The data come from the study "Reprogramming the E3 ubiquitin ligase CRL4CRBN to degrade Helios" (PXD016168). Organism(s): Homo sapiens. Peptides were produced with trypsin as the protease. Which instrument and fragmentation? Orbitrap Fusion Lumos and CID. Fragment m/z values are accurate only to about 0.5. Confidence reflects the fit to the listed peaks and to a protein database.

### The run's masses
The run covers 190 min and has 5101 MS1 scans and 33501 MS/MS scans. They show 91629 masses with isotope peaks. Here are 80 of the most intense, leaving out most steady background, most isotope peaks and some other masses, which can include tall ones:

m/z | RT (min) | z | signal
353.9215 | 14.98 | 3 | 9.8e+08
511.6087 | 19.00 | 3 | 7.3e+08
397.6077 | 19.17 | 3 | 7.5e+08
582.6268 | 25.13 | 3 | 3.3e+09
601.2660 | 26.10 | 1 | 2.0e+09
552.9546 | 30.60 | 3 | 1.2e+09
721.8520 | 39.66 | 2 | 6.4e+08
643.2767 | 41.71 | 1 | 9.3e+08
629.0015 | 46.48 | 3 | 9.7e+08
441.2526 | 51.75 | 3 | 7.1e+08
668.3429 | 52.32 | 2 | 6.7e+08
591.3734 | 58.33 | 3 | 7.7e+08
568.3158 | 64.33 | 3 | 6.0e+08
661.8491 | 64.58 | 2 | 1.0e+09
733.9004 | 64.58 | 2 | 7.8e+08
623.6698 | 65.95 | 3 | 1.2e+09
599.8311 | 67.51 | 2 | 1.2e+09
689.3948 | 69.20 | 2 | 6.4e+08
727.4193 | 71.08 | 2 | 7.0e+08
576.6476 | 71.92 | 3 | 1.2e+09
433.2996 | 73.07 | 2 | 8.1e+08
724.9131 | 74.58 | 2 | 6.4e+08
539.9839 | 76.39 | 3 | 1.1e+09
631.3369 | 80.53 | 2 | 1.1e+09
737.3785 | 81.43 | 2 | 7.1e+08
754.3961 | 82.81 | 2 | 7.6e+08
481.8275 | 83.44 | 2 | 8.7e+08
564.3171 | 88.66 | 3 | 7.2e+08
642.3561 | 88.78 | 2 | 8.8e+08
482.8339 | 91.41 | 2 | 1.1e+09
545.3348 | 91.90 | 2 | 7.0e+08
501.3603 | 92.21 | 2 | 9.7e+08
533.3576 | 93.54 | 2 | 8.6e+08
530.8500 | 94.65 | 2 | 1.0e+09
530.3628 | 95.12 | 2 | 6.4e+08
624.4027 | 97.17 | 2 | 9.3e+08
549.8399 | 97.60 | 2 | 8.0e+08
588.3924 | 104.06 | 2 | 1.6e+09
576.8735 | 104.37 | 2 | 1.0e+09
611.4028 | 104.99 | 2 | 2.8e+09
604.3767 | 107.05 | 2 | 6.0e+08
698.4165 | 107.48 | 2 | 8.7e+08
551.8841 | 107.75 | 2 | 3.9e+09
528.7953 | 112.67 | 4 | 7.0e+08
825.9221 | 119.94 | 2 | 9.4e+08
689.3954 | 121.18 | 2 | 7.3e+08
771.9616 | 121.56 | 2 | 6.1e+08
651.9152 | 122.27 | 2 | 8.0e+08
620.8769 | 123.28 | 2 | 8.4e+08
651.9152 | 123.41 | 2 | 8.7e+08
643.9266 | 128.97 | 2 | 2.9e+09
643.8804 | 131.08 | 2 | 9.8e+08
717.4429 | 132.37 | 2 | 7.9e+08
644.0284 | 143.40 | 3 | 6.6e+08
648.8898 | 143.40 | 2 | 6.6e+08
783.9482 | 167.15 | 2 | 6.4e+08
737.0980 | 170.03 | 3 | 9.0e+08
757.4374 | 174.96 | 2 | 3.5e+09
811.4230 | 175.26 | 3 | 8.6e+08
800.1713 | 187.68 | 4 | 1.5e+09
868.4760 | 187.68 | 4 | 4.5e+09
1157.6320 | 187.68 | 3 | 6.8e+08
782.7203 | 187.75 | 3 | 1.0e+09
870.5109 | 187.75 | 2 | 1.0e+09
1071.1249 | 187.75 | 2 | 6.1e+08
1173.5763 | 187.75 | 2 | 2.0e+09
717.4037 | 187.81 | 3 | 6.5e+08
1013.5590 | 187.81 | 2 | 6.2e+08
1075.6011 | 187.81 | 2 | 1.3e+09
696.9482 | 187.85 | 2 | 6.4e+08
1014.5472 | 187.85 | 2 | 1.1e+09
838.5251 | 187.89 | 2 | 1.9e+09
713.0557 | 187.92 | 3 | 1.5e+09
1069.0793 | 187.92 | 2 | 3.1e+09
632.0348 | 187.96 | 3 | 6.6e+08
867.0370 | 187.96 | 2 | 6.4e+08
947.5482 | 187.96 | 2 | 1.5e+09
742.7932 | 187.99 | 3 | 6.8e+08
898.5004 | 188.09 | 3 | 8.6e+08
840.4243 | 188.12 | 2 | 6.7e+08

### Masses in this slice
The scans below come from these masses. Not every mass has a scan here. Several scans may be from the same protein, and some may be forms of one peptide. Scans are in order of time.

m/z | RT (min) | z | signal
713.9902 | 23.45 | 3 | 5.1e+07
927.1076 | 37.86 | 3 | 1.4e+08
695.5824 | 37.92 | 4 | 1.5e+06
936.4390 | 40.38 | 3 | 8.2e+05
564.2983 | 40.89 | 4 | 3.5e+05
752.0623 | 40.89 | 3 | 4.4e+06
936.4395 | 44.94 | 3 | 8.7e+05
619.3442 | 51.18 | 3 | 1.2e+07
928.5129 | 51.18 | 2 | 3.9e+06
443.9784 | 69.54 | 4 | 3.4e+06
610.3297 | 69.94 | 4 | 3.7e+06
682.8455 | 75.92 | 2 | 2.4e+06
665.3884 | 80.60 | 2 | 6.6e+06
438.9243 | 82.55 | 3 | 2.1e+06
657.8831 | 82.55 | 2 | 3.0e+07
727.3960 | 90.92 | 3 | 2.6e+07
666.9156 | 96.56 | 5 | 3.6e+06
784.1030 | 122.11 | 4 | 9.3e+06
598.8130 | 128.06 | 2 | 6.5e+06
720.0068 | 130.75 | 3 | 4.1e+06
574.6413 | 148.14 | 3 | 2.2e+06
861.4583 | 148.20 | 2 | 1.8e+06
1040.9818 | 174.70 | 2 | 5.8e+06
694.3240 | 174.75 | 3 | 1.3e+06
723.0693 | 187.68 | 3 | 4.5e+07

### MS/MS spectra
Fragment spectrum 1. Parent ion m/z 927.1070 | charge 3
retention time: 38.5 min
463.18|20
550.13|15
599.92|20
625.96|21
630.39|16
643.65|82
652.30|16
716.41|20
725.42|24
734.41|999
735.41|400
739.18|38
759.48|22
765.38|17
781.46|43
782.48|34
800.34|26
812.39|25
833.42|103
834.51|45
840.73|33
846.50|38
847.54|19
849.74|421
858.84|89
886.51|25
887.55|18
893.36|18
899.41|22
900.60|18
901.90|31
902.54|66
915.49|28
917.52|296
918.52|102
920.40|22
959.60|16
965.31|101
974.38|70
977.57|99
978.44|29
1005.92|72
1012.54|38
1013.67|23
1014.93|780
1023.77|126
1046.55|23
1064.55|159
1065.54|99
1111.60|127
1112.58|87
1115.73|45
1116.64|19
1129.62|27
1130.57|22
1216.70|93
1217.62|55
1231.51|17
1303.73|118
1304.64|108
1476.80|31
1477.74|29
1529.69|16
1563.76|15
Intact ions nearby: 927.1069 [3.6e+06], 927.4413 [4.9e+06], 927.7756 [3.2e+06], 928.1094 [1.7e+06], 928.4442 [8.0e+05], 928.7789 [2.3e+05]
Putative peptide: [+229.1629]-SPSEESAPTTSPESVSGSVPSSGSSGR
Confidence: 99%
Protein: UV excision repair protein RAD23 homolog A (RAD23A, P54725)
Matched peaks: 625.96 = y14 2+ | 630.39 = b4 | 734.41 = y8 | 735.41 = y8 isotope | 739.18 = y16 2+ | 759.48 = b5 | 833.42 = y9 | 834.51 = y9 isotope | 846.50 = b6 | 847.54 = b6 isotope | 849.74 = b15-H2O 2+ | 858.84 = b15 2+ | 917.52 = b7 | 918.52 = b7 isotope | 920.40 = y10 | 965.31 = b18-H2O 2+ | 977.57 = y11 | 978.44 = y11 isotope | 1014.93 = b19-H2O 2+ | 1023.77 = b19 2+ | 1046.55 = y12-H2O | 1064.55 = y12 | 1065.54 = y12 isotope | 1216.70 = b10 | 1217.62 = b10 isotope | 1303.73 = b11 | 1304.64 = b11 isotope | 1476.80 = y16 | 1477.74 = y16 isotope | 1563.76 = y17

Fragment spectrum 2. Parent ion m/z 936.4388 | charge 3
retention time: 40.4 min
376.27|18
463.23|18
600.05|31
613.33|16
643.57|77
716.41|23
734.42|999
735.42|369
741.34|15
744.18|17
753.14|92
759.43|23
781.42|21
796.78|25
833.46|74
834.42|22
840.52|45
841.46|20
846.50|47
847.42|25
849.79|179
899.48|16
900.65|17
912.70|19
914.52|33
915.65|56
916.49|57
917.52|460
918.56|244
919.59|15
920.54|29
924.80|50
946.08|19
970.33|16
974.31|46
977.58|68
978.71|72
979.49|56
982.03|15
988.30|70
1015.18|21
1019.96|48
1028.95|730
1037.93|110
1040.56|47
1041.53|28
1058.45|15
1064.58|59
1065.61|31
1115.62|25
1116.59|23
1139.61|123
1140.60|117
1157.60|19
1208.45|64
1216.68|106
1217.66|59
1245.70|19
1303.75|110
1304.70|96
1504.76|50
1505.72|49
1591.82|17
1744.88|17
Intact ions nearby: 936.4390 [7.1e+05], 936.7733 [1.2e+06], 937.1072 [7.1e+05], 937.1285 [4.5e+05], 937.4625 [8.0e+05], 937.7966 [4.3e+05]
Relative to scan 1, the neutral mass is about 28.00 Da heavier. Recurring here: that scan's b7, b10, b11, y8, y9, y10, y11 and y12. Shifted by that mass, divided by the ion's charge: scan 1's b19 2+ to 1037.93, y16 to 1504.76, y16 2+ to 753.14, y17 to 1591.82.
Putative peptide: [+229.1629]-SPSEESAPTTSPES[+27.9949]VSGSVPSSGSSGR
Confidence: 75%
Close rivals: [+229.1629]-SPSEESAPTTSPESVS[+27.9949]GSVPSSGSSGR (5%); something unlisted (20%)
Protein: UV excision repair protein RAD23 homolog A (RAD23A, P54725)
Matched peaks under the best match: 716.41 = y8-H2O | 734.42 = y8 | 735.42 = y8 isotope | 753.14 = y16 2+ | 759.43 = b5 | 833.46 = y9 | 834.42 = y9 isotope | 846.50 = b6 | 847.42 = b6 isotope | 917.52 = b7 | 918.56 = b7 isotope | 920.54 = y10 | 977.58 = y11 | 988.30 = b18 2+ | 1028.95 = b19-H2O 2+ | 1037.93 = b19 2+ | 1064.58 = y12 | 1065.61 = y12 isotope | 1115.62 = b9 | 1216.68 = b10 | 1217.66 = b10 isotope | 1303.75 = b11 | 1304.70 = b11 isotope | 1504.76 = y16 | 1505.72 = y16 isotope | 1591.82 = y17

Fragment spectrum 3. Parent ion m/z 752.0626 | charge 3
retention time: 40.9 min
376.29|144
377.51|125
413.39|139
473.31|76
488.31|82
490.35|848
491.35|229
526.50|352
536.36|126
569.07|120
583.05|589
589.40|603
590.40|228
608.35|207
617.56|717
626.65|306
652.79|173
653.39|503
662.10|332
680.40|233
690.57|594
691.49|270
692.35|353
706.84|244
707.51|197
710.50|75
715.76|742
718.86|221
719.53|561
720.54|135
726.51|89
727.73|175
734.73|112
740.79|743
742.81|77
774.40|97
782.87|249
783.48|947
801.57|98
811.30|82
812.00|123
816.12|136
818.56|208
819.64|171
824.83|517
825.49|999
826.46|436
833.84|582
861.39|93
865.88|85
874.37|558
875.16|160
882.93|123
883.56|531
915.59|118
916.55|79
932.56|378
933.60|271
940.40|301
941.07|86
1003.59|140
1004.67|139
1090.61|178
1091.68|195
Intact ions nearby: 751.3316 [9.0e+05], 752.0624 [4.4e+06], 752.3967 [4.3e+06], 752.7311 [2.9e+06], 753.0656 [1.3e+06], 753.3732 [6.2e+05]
Putative peptide: [+229.1629]-EEEHAPELSANQTVNK[+229.1629]
Confidence: 99%
Protein: G patch domain-containing protein 1 (GPATCH1, Q9BRR8)
Matched peaks: 376.29 = y1 | 413.39 = b5 2+ | 473.31 = y2-NH3 | 488.31 = b2 | 490.35 = y2 | 491.35 = y2 isotope | 526.50 = b7 2+ | 583.05 = b8 2+ | 589.40 = y3 or a3 | 626.65 = b9 2+ | 662.10 = b10 2+ | 690.57 = y4 | 691.49 = y4 isotope | 715.76 = y11 2+ | 718.86 = b11 2+ | 782.87 = b12 2+ | 801.57 = y5-NH3 | 818.56 = y5 | 825.49 = b5 | 826.46 = b5 isotope | 833.84 = b13 2+ | 882.93 = b14 2+ | 915.59 = y6-NH3 | 916.55 = y6-NH3 isotope | 932.56 = y6 | 933.60 = y6 isotope | 940.40 = b15 2+ | 1003.59 = y7 | 1090.61 = y8

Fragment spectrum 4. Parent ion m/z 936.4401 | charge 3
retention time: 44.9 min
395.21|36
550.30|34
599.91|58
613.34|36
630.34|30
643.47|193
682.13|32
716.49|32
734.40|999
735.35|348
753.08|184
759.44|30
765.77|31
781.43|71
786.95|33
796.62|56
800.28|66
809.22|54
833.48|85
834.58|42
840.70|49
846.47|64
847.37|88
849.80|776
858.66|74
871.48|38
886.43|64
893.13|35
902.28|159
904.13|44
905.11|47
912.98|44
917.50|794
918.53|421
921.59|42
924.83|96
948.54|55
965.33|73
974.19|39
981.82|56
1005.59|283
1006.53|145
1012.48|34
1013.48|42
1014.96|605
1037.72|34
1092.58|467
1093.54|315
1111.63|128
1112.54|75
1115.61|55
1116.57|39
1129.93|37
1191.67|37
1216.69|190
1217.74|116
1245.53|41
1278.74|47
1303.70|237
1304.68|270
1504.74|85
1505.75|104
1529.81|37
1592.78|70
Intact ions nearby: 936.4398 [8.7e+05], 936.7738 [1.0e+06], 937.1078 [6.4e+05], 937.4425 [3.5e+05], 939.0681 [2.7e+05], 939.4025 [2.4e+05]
Compared with scan 1, this peptide measures about 28.00 Da heavier. Recurring here: that scan's b5, b6, b7, b10, b11, b15 2+, y8 and y9. Moved by the same mass, divided by the ion's charge: scan 1's b19 2+ to 1037.72, y10 to 948.54, y11 to 1005.59, y12 to 1092.58, y16 to 1504.74.
Putative peptide: [+229.1629]-SPSEESAPTTSPESVSGS[+27.9949]VPSSGSSGR
Confidence: 90%
Protein: UV excision repair protein RAD23 homolog A (RAD23A, P54725)
Matched peaks: 550.30 = y6 | 630.34 = b4 | 716.49 = y8-H2O | 734.40 = y8 | 735.35 = y8 isotope | 753.08 = y16 2+ | 759.44 = b5 | 796.62 = y17 2+ | 833.48 = y9 | 834.58 = y9 isotope | 846.47 = b6 | 847.37 = y18 2+ | 849.80 = b15-H2O 2+ | 858.66 = b15 2+ | 893.13 = b16-H2O 2+ | 902.28 = b16 2+ | 917.50 = b7 | 918.53 = b7 isotope | 921.59 = b17-H2O 2+ | 948.54 = y10 | 981.82 = y21 2+ | 1005.59 = y11 | 1006.53 = y11 isotope | 1037.72 = b19 2+ | 1092.58 = y12 | 1093.54 = y12 isotope | 1115.61 = b9 | 1116.57 = b9 isotope | 1191.67 = y13 | 1216.69 = b10 | 1217.74 = b10 isotope | 1278.74 = y14 | 1303.70 = b11 | 1504.74 = y16 | 1529.81 = b13

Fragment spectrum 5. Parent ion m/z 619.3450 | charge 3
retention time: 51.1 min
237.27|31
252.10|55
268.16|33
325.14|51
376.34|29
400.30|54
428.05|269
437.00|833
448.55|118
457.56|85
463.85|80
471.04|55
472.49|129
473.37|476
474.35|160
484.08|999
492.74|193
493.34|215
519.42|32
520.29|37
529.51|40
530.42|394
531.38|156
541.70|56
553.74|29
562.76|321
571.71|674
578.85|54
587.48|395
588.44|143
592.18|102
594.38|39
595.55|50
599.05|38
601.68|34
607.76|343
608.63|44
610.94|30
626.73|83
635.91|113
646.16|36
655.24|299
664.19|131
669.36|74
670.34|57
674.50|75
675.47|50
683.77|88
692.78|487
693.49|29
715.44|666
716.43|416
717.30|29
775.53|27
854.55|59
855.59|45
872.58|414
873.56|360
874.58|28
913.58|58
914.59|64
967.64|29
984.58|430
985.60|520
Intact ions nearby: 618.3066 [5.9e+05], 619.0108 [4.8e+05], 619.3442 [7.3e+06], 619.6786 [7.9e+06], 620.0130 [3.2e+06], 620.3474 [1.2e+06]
Putative peptide: [+229.1629]-SDSPVPTAPTSGGPK[+229.1629]
Confidence: 99%
Protein: N(6)-adenosine-methyltransferase catalytic subunit METTL3 (METTL3, Q86U44)
Matched peaks: 237.27 = y2 2+ | 376.34 = y1 | 428.05 = y7-H2O 2+ | 437.00 = y7 2+ | 448.55 = b7-H2O 2+ | 457.56 = b7 2+ | 472.49 = y8 2+ | 473.37 = y2 | 474.35 = y2 isotope | 484.08 = b8-H2O 2+ | 492.74 = b8 2+ | 519.42 = b3 | 530.42 = y3 | 531.38 = y3 isotope | 571.71 = y10 2+ | 587.48 = y4 | 588.44 = y4 isotope | 592.18 = b10 2+ | 664.19 = b12 2+ | 669.36 = y12 2+ | 674.50 = y5 | 692.78 = b13 2+ | 715.44 = b5 | 775.53 = y6 | 854.55 = y7-H2O | 872.58 = y7 | 913.58 = b7 | 984.58 = b8

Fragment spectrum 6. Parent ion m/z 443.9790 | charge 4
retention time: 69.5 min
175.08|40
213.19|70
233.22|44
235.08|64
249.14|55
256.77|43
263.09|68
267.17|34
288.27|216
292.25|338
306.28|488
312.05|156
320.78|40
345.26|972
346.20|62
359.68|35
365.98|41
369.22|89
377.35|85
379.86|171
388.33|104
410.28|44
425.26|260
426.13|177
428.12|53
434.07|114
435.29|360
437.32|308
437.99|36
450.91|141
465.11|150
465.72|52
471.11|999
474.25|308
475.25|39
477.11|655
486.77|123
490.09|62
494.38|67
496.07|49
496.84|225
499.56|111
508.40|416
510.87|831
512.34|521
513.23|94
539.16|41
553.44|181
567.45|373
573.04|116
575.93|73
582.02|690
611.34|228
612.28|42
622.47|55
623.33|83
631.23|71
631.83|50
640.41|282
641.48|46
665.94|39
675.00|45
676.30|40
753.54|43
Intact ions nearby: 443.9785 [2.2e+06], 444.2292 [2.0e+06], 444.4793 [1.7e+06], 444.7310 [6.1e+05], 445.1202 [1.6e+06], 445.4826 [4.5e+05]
Putative peptide: [+229.1629]-DEHFDFIQSHIR
Confidence: 99%
Protein: Cytoplasmic dynein 1 light intermediate chain 1 (DYNC1LI1, Q9Y6G9)
Matched peaks: 175.08 = y1 | 213.19 = y3 2+ | 288.27 = y2 | 306.28 = b3 2+ | 345.26 = b1 | 377.35 = y6 2+ | 379.86 = b4 2+ | 388.33 = y9 3+ | 425.26 = y3 | 434.07 = y10 3+ | 437.32 = b5 2+ | 450.91 = y7 2+ | 474.25 = b2 | 475.25 = b2 isotope | 477.11 = y11 3+ | 494.38 = y4-H2O | 508.40 = y8 2+ | 510.87 = b6 2+ | 512.34 = y4 | 513.23 = y4 isotope | 567.45 = b7 2+ | 573.04 = y9-H2O 2+ | 582.02 = y9 2+ | 611.34 = b3 | 612.28 = b3 isotope | 623.33 = y5-NH3 | 640.41 = y5 | 641.48 = y5 isotope | 675.00 = b9 2+ | 753.54 = y6

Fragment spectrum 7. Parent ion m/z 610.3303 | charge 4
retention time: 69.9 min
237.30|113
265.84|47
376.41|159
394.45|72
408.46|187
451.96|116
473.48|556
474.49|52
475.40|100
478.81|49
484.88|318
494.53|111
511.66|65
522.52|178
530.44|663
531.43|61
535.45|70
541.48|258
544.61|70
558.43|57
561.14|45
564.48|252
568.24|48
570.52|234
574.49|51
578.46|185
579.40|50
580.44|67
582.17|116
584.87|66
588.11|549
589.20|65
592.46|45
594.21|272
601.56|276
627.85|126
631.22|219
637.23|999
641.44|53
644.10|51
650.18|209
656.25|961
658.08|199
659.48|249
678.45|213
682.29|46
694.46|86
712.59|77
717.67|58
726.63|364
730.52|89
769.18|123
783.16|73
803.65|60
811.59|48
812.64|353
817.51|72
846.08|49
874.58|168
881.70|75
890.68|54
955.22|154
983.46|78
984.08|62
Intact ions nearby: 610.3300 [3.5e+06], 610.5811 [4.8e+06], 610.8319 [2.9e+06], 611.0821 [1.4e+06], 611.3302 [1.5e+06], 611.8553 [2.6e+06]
Putative peptide: [+229.1629]-YWVHSGQQVHLGSAEGPK[+229.1629]
Confidence: 99%
Protein: Biotin--protein ligase (HLCS, P50747)
Matched peaks: 237.30 = y2 2+ | 265.84 = y3 2+ | 376.41 = y1 | 408.46 = b4 2+ | 451.96 = b5 2+ | 473.48 = y2 | 474.49 = y2 isotope | 484.88 = b10 3+ | 494.53 = y8 2+ | 522.52 = b11 3+ | 530.44 = y3 | 531.43 = y3 isotope | 541.48 = b12 3+ | 570.52 = b13 3+ | 588.11 = y15 3+ | 594.21 = b14 3+ | 637.23 = b15 3+ | 641.44 = y4-H2O | 656.25 = b16 3+ | 658.08 = b9 2+ | 659.48 = y4 | 678.45 = b3 | 712.59 = y5-H2O | 726.63 = b10 2+ | 730.52 = y5 | 769.18 = y13 2+ | 783.16 = b11 2+ | 811.59 = b12 2+ | 812.64 = y14 2+ | 817.51 = y6 | 874.58 = y7 | 890.68 = b14 2+ | 955.22 = b15 2+

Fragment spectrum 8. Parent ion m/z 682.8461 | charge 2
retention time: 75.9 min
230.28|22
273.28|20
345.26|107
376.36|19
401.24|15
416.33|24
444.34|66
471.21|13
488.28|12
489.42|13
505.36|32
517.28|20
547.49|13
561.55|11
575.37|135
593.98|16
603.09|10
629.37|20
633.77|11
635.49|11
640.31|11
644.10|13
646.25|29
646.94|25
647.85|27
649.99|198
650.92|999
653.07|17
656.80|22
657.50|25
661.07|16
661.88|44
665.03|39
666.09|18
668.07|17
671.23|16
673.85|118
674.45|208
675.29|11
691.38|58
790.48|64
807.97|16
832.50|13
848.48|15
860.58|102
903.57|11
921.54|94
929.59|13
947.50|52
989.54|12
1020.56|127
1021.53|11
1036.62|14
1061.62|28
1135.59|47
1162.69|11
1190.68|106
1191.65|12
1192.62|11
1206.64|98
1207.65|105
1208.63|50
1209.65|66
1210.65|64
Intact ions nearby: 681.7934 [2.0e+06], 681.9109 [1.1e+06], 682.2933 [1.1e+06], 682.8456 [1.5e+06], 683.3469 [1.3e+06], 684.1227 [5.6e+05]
Putative peptide: [+229.1629]-DVMVWSNER
Confidence: 99%
Protein: Liprin-alpha-3 (PPFIA3, O75145)
Matched peaks: 345.26 = b1 | 416.33 = a2 | 444.34 = b2 | 505.36 = y4 | 575.37 = b3 | 673.85 = p-H2O 2+ | 691.38 = y5 | 790.48 = y6 | 860.58 = b5 | 921.54 = y7 | 947.50 = b6 | 1020.56 = y8 | 1021.53 = y8 isotope | 1061.62 = b7 | 1190.68 = b8 | 1191.65 = b8 isotope

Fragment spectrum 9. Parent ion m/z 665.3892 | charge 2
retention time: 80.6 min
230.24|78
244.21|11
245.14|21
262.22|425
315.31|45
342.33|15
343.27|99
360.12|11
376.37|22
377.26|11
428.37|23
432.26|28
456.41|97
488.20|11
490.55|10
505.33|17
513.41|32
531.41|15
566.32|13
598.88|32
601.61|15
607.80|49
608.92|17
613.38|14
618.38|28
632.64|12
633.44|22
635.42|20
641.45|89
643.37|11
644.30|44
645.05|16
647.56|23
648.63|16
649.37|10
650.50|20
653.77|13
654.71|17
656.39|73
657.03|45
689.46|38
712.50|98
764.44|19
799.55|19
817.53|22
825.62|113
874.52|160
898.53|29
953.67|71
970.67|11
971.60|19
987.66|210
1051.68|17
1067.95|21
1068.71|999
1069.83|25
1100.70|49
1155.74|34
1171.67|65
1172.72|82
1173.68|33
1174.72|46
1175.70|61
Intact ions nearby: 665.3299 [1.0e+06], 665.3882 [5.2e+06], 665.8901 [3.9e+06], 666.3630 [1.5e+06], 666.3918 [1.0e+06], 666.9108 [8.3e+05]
Putative peptide: [+229.1629]-LLGQALQDSR
Confidence: 99%
Protein: Thioredoxin reductase 1, cytoplasmic (TXNRD1, Q16881)
Matched peaks: 245.14 = y2-NH3 | 262.22 = y2 | 315.31 = a1 | 343.27 = b1 | 428.37 = a2 | 456.41 = b2 | 505.33 = y4 | 513.41 = b3 | 618.38 = y5 | 641.45 = b4 | 656.39 = p-H2O 2+ | 689.46 = y6 | 712.50 = b5 | 817.53 = y7 | 825.62 = b6 | 874.52 = y8 | 953.67 = b7 | 987.66 = y9 | 1068.71 = b8 | 1069.83 = b8 isotope | 1155.74 = b9

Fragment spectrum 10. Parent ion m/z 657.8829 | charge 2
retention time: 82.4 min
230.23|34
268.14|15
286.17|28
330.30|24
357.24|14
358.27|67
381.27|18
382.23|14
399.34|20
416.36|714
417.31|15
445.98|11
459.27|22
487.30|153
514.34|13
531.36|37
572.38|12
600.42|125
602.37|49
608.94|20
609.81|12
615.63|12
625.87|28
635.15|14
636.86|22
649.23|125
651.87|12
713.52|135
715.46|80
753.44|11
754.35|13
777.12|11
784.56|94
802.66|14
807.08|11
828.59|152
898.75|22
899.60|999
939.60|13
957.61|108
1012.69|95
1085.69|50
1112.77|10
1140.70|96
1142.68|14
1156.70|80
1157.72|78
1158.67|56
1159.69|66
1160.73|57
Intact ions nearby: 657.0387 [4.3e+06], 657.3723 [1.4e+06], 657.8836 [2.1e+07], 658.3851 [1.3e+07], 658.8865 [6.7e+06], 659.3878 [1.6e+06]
Putative peptide: [+229.1629]-QELLADIQR
Confidence: 99%
Protein: Cytohesin-1 (CYTH1, Q15438)
Matched peaks: 286.17 = y2-NH3 | 330.30 = a1 | 358.27 = b1 | 416.36 = y3 | 417.31 = y3 isotope | 459.27 = a2 | 487.30 = b2 | 531.36 = y4 | 600.42 = b3 | 602.37 = y5 | 649.23 = p-H2O 2+ | 713.52 = b4 | 715.46 = y6 | 784.56 = b5 | 828.59 = y7 | 899.60 = b6 | 957.61 = y8 | 1012.69 = b7 | 1140.70 = b8

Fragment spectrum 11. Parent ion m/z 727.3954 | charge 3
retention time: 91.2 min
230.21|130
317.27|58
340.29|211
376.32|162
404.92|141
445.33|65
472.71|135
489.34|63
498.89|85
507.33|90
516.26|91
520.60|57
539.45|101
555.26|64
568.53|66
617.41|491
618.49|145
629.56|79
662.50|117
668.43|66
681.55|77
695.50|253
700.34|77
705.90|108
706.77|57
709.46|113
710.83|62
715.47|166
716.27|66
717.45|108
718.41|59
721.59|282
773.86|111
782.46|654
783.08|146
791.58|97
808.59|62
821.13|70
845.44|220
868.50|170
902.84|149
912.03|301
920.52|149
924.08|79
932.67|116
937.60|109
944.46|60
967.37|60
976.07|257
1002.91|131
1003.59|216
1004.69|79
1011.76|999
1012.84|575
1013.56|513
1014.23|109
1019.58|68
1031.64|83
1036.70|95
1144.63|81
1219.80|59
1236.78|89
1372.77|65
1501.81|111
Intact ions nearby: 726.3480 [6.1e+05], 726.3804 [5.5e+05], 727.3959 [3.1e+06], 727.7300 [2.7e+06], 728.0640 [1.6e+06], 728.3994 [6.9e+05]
Putative peptide: [+229.1629]-SQGDNNVSLVEEFRK[+229.1629]
Confidence: 99%
Protein: Ubiquitin carboxyl-terminal hydrolase 3 (USP3, Q9Y6I4)
Matched peaks: 317.27 = b1 | 340.29 = y3 2+ | 376.32 = y1 | 404.92 = y4 2+ | 445.33 = b2 | 472.71 = b7 2+ | 507.33 = b8-H2O 2+ | 516.26 = b8 2+ or y11-H2O 3+ | 617.41 = b4 | 618.49 = b4 isotope | 662.50 = y3-NH3 | 668.43 = y9 2+ | 721.59 = p-H2O 3+ | 782.46 = y11 2+ | 791.58 = y4-NH3 | 808.59 = y4 | 845.44 = b6 | 868.50 = y13 2+ | 902.84 = b14 2+ | 920.52 = y5-NH3 | 932.67 = y14 2+ | 937.60 = y5 | 944.46 = b7 | 1013.56 = b8-H2O | 1019.58 = y6-NH3 | 1031.64 = b8 | 1036.70 = y6 | 1144.63 = b9 | 1219.80 = y8-NH3 | 1236.78 = y8 | 1372.77 = b11 | 1501.81 = b12

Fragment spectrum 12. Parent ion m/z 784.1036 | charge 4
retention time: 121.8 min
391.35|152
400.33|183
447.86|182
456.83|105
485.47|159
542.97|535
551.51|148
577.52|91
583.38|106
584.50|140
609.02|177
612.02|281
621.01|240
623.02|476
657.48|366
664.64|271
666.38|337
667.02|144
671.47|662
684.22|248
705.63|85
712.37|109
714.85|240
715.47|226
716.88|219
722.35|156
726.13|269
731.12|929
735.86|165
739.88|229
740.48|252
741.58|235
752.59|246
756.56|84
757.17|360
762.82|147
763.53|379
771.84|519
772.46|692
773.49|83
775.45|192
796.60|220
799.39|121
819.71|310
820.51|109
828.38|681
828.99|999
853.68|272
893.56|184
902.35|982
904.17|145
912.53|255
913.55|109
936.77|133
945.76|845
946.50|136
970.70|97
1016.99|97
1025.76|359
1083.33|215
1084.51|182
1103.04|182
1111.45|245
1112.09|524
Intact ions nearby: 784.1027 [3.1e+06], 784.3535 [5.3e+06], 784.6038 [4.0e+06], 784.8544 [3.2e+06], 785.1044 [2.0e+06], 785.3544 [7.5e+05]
Putative peptide: [+229.1629]-HTDESLGDC[+57.0215]SFLNTC[+57.0215]FHMDTC[+57.0215]K[+229.1629]
Confidence: 99%
Protein: N(6)-adenosine-methyltransferase catalytic subunit METTL3 (METTL3, Q86U44)
Matched peaks: 400.33 = b5 2+ | 456.83 = b6 2+ | 485.47 = b7 2+ | 542.97 = b8 2+ | 583.38 = b3 | 584.50 = y7 2+ | 623.02 = b9 2+ | 666.38 = b10 2+ | 712.37 = b4 | 739.88 = b11 2+ | 771.84 = y10 2+ | 796.60 = b12 2+ | 799.39 = b5 | 828.38 = y11 2+ | 853.68 = b13 2+ | 902.35 = y12 2+ | 904.17 = b14 2+ | 912.53 = b6 | 913.55 = b6 isotope | 945.76 = y13 2+ | 1025.76 = y14 2+ | 1083.33 = y15 2+ | 1111.45 = y16 2+

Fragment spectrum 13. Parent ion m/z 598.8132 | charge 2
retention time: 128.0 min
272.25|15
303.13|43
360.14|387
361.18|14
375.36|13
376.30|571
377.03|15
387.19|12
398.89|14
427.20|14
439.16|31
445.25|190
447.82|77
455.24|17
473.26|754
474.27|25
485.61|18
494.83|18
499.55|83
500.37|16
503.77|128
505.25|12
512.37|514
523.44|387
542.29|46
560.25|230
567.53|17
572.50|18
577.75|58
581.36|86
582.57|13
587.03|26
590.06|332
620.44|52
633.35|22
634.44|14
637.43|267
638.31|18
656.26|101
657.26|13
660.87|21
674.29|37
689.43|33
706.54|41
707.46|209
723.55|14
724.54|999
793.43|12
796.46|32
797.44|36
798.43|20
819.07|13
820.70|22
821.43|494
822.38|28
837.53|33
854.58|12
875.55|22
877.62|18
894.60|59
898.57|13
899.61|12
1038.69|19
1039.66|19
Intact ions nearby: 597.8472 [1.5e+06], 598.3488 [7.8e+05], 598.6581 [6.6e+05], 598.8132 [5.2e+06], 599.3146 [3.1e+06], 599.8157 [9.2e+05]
Putative peptide: [+42.0106]-MEGISNFK[+229.1629]
Confidence: 99%
Protein: Lymphokine-activated killer T-cell-originated protein kinase (PBK, Q96KB5)
Matched peaks: 303.13 = b2 | 360.14 = b3 | 361.18 = b3 isotope | 376.30 = y1 | 445.25 = a4 | 447.82 = y6 2+ | 473.26 = b4 | 474.27 = b4 isotope | 503.77 = y7-H2O 2+ or y7-NH3 2+ | 512.37 = y7 2+ | 523.44 = y2 | 542.29 = b5-H2O | 560.25 = b5 | 590.06 = p-H2O 2+ | 620.44 = y3-NH3 | 637.43 = y3 | 638.31 = y3 isotope | 656.26 = b6-H2O | 674.29 = b6 | 706.54 = y4-H2O | 707.46 = y4-NH3 | 724.54 = y4 | 821.43 = b7 | 822.38 = b7 isotope | 837.53 = y5 | 894.60 = y6

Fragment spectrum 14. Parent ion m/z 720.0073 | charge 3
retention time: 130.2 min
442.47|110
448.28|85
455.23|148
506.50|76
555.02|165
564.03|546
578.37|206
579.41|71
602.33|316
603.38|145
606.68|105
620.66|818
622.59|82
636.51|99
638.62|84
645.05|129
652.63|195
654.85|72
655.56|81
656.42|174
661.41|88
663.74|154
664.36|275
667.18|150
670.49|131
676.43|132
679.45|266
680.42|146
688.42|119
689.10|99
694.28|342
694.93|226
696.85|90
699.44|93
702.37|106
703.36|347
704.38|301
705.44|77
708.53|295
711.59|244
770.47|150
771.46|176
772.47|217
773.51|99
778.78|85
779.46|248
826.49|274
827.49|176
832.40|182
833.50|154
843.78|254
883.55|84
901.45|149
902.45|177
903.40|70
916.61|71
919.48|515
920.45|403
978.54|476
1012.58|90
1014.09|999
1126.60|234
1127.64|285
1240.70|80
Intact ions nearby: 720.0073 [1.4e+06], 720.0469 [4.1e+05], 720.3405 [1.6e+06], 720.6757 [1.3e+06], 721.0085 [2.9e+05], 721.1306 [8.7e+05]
Putative peptide: [+229.1629]-GAGYTFGQDISETFNHAN
Confidence: 99%
Protein: Serine/threonine-protein phosphatase 2A catalytic subunit alpha isoform (PPP2CA, P67775) (or a close relative)
Matched peaks: 455.23 = y4 | 506.50 = b8 2+ | 555.02 = b9-H2O 2+ | 564.03 = b9 2+ | 578.37 = b4 | 579.41 = b4 isotope | 602.33 = y5 | 603.38 = y5 isotope | 620.66 = b10 2+ | 638.62 = y11 2+ | 654.85 = b11-H2O 2+ | 661.41 = b5-H2O | 667.18 = y12 2+ | 679.45 = b5 | 680.42 = b5 isotope | 703.36 = y6 | 826.49 = b6 | 827.49 = b6 isotope | 832.40 = y7 | 883.55 = b7 | 902.45 = y8-NH3 | 903.40 = y8-NH3 isotope | 919.48 = y8 | 1126.60 = b9

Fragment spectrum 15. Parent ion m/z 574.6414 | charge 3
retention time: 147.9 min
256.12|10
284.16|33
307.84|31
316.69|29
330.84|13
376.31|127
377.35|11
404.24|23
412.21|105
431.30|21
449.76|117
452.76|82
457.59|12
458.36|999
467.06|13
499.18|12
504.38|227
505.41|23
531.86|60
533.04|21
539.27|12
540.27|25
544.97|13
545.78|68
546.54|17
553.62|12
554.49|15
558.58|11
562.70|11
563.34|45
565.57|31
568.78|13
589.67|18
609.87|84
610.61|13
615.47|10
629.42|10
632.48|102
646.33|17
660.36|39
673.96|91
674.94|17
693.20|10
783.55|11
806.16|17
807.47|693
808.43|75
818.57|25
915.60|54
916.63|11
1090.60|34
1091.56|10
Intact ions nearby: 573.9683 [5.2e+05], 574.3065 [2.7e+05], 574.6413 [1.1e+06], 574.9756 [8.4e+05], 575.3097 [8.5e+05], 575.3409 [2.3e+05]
Putative peptide: [+229.1629]-SMDPFPWQQK[+229.1629]
Confidence: 99%
Protein: LIM domain kinase 2 (LIMK2, P53671)
Matched peaks: 316.69 = y3 2+ | 376.31 = y1 | 377.35 = y1 isotope | 404.24 = b5 2+ | 431.30 = b2-NH3 | 452.76 = b6 2+ | 458.36 = y5 2+ | 504.38 = y2 | 505.41 = y2 isotope | 531.86 = y6 2+ | 545.78 = b7 2+ | 563.34 = b3 | 609.87 = b8 2+ | 632.48 = y3 | 660.36 = b4 | 673.96 = b9 2+ | 807.47 = b5 | 808.43 = b5 isotope | 818.57 = y4 | 915.60 = y5 | 916.63 = y5 isotope | 1090.60 = b7 | 1091.56 = b7 isotope

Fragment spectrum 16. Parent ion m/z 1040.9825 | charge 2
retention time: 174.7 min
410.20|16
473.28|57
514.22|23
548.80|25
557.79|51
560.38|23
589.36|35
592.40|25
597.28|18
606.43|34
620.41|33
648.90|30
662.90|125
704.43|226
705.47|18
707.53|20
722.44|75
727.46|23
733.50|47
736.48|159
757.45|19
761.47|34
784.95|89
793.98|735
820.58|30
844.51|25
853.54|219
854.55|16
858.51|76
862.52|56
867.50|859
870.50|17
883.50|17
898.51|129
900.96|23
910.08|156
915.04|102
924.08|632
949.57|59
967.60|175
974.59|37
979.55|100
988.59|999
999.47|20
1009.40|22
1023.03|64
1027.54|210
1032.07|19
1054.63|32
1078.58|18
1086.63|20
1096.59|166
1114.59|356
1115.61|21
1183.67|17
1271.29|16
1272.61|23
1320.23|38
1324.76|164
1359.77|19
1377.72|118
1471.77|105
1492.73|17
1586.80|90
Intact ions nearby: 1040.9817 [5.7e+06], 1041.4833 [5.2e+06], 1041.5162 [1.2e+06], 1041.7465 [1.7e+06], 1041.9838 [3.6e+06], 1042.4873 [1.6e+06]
Putative peptide: [+229.1629]-ETEDGHESPLFDFIES
Confidence: 99%
Protein: Coatomer subunit gamma-2 (COPG2, Q9UBF2)
Matched peaks: 557.79 = b8 2+ | 589.36 = b3 | 592.40 = y5-H2O | 606.43 = b9 2+ | 662.90 = b10 2+ | 704.43 = b4 | 705.47 = b4 isotope | 733.50 = a5 | 736.48 = b11 2+ | 757.45 = y6 | 761.47 = b5 | 784.95 = b12-H2O 2+ | 793.98 = b12 2+ | 867.50 = b13 2+ | 898.51 = b6 | 915.04 = b14-H2O 2+ | 924.08 = b14 2+ | 949.57 = y8-H2O | 967.60 = y8 | 979.55 = b15-H2O 2+ | 988.59 = b15 2+ | 999.47 = a7 | 1009.40 = b7-H2O | 1027.54 = b7 | 1054.63 = y9 | 1086.63 = a8 | 1096.59 = b8-H2O | 1114.59 = b8 | 1115.61 = b8 isotope | 1324.76 = b10 | 1377.72 = y12 | 1471.77 = b11 | 1586.80 = b12

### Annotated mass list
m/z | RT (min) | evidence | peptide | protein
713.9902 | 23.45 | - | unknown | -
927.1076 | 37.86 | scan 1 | [+229.1629]-SPSEESAPTTSPESVSGSVPSSGSSGR | RAD23A
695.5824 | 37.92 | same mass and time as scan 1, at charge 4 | [+229.1629]-SPSEESAPTTSPESVSGSVPSSGSSGR | RAD23A
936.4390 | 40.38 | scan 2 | [+229.1629]-SPSEESAPTTSPES[+27.9949]VSGSVPSSGSSGR (site uncertain) | RAD23A
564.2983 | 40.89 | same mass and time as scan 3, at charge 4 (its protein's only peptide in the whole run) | [+229.1629]-EEEHAPELSANQTVNK[+229.1629] | GPATCH1 (rests on one peptide)
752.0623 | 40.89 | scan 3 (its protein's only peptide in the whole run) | [+229.1629]-EEEHAPELSANQTVNK[+229.1629] | GPATCH1 (rests on one peptide)
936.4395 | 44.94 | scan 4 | [+229.1629]-SPSEESAPTTSPESVSGS[+27.9949]VPSSGSSGR | RAD23A
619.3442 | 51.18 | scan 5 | [+229.1629]-SDSPVPTAPTSGGPK[+229.1629] | METTL3
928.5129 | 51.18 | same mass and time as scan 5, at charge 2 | [+229.1629]-SDSPVPTAPTSGGPK[+229.1629] | METTL3
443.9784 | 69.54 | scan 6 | [+229.1629]-DEHFDFIQSHIR | DYNC1LI1
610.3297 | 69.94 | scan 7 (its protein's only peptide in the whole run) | [+229.1629]-YWVHSGQQVHLGSAEGPK[+229.1629] | HLCS (rests on one peptide)
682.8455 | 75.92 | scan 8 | [+229.1629]-DVMVWSNER | PPFIA3
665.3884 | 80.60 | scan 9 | [+229.1629]-LLGQALQDSR | TXNRD1
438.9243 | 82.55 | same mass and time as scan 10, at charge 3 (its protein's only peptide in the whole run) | [+229.1629]-QELLADIQR | CYTH1 (rests on one peptide)
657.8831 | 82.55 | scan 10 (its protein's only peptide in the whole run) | [+229.1629]-QELLADIQR | CYTH1 (rests on one peptide)
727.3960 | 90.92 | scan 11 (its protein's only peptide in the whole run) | [+229.1629]-SQGDNNVSLVEEFRK[+229.1629] | USP3 (rests on one peptide)
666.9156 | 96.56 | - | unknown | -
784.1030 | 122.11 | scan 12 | [+229.1629]-HTDESLGDC[+57.0215]SFLNTC[+57.0215]FHMDTC[+57.0215]K[+229.1629] | METTL3
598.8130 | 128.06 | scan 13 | [+42.0106]-MEGISNFK[+229.1629] | PBK
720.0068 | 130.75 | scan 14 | [+229.1629]-GAGYTFGQDISETFNHAN | PPP2CA (or a close relative)
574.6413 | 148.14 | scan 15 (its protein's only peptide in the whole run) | [+229.1629]-SMDPFPWQQK[+229.1629] | LIMK2 (rests on one peptide)
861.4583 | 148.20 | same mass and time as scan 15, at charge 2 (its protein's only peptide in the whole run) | [+229.1629]-SMDPFPWQQK[+229.1629] | LIMK2 (rests on one peptide)
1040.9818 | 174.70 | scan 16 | [+229.1629]-ETEDGHESPLFDFIES | COPG2
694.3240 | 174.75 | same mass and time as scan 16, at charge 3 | [+229.1629]-ETEDGHESPLFDFIES | COPG2
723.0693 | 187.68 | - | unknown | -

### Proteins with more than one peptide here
- Scans 5 and 12: 2 peptides of N(6)-adenosine-methyltransferase catalytic subunit METTL3 (METTL3, Q86U44). These scans cover residues 48-62 and 306-327 of its 580 residues.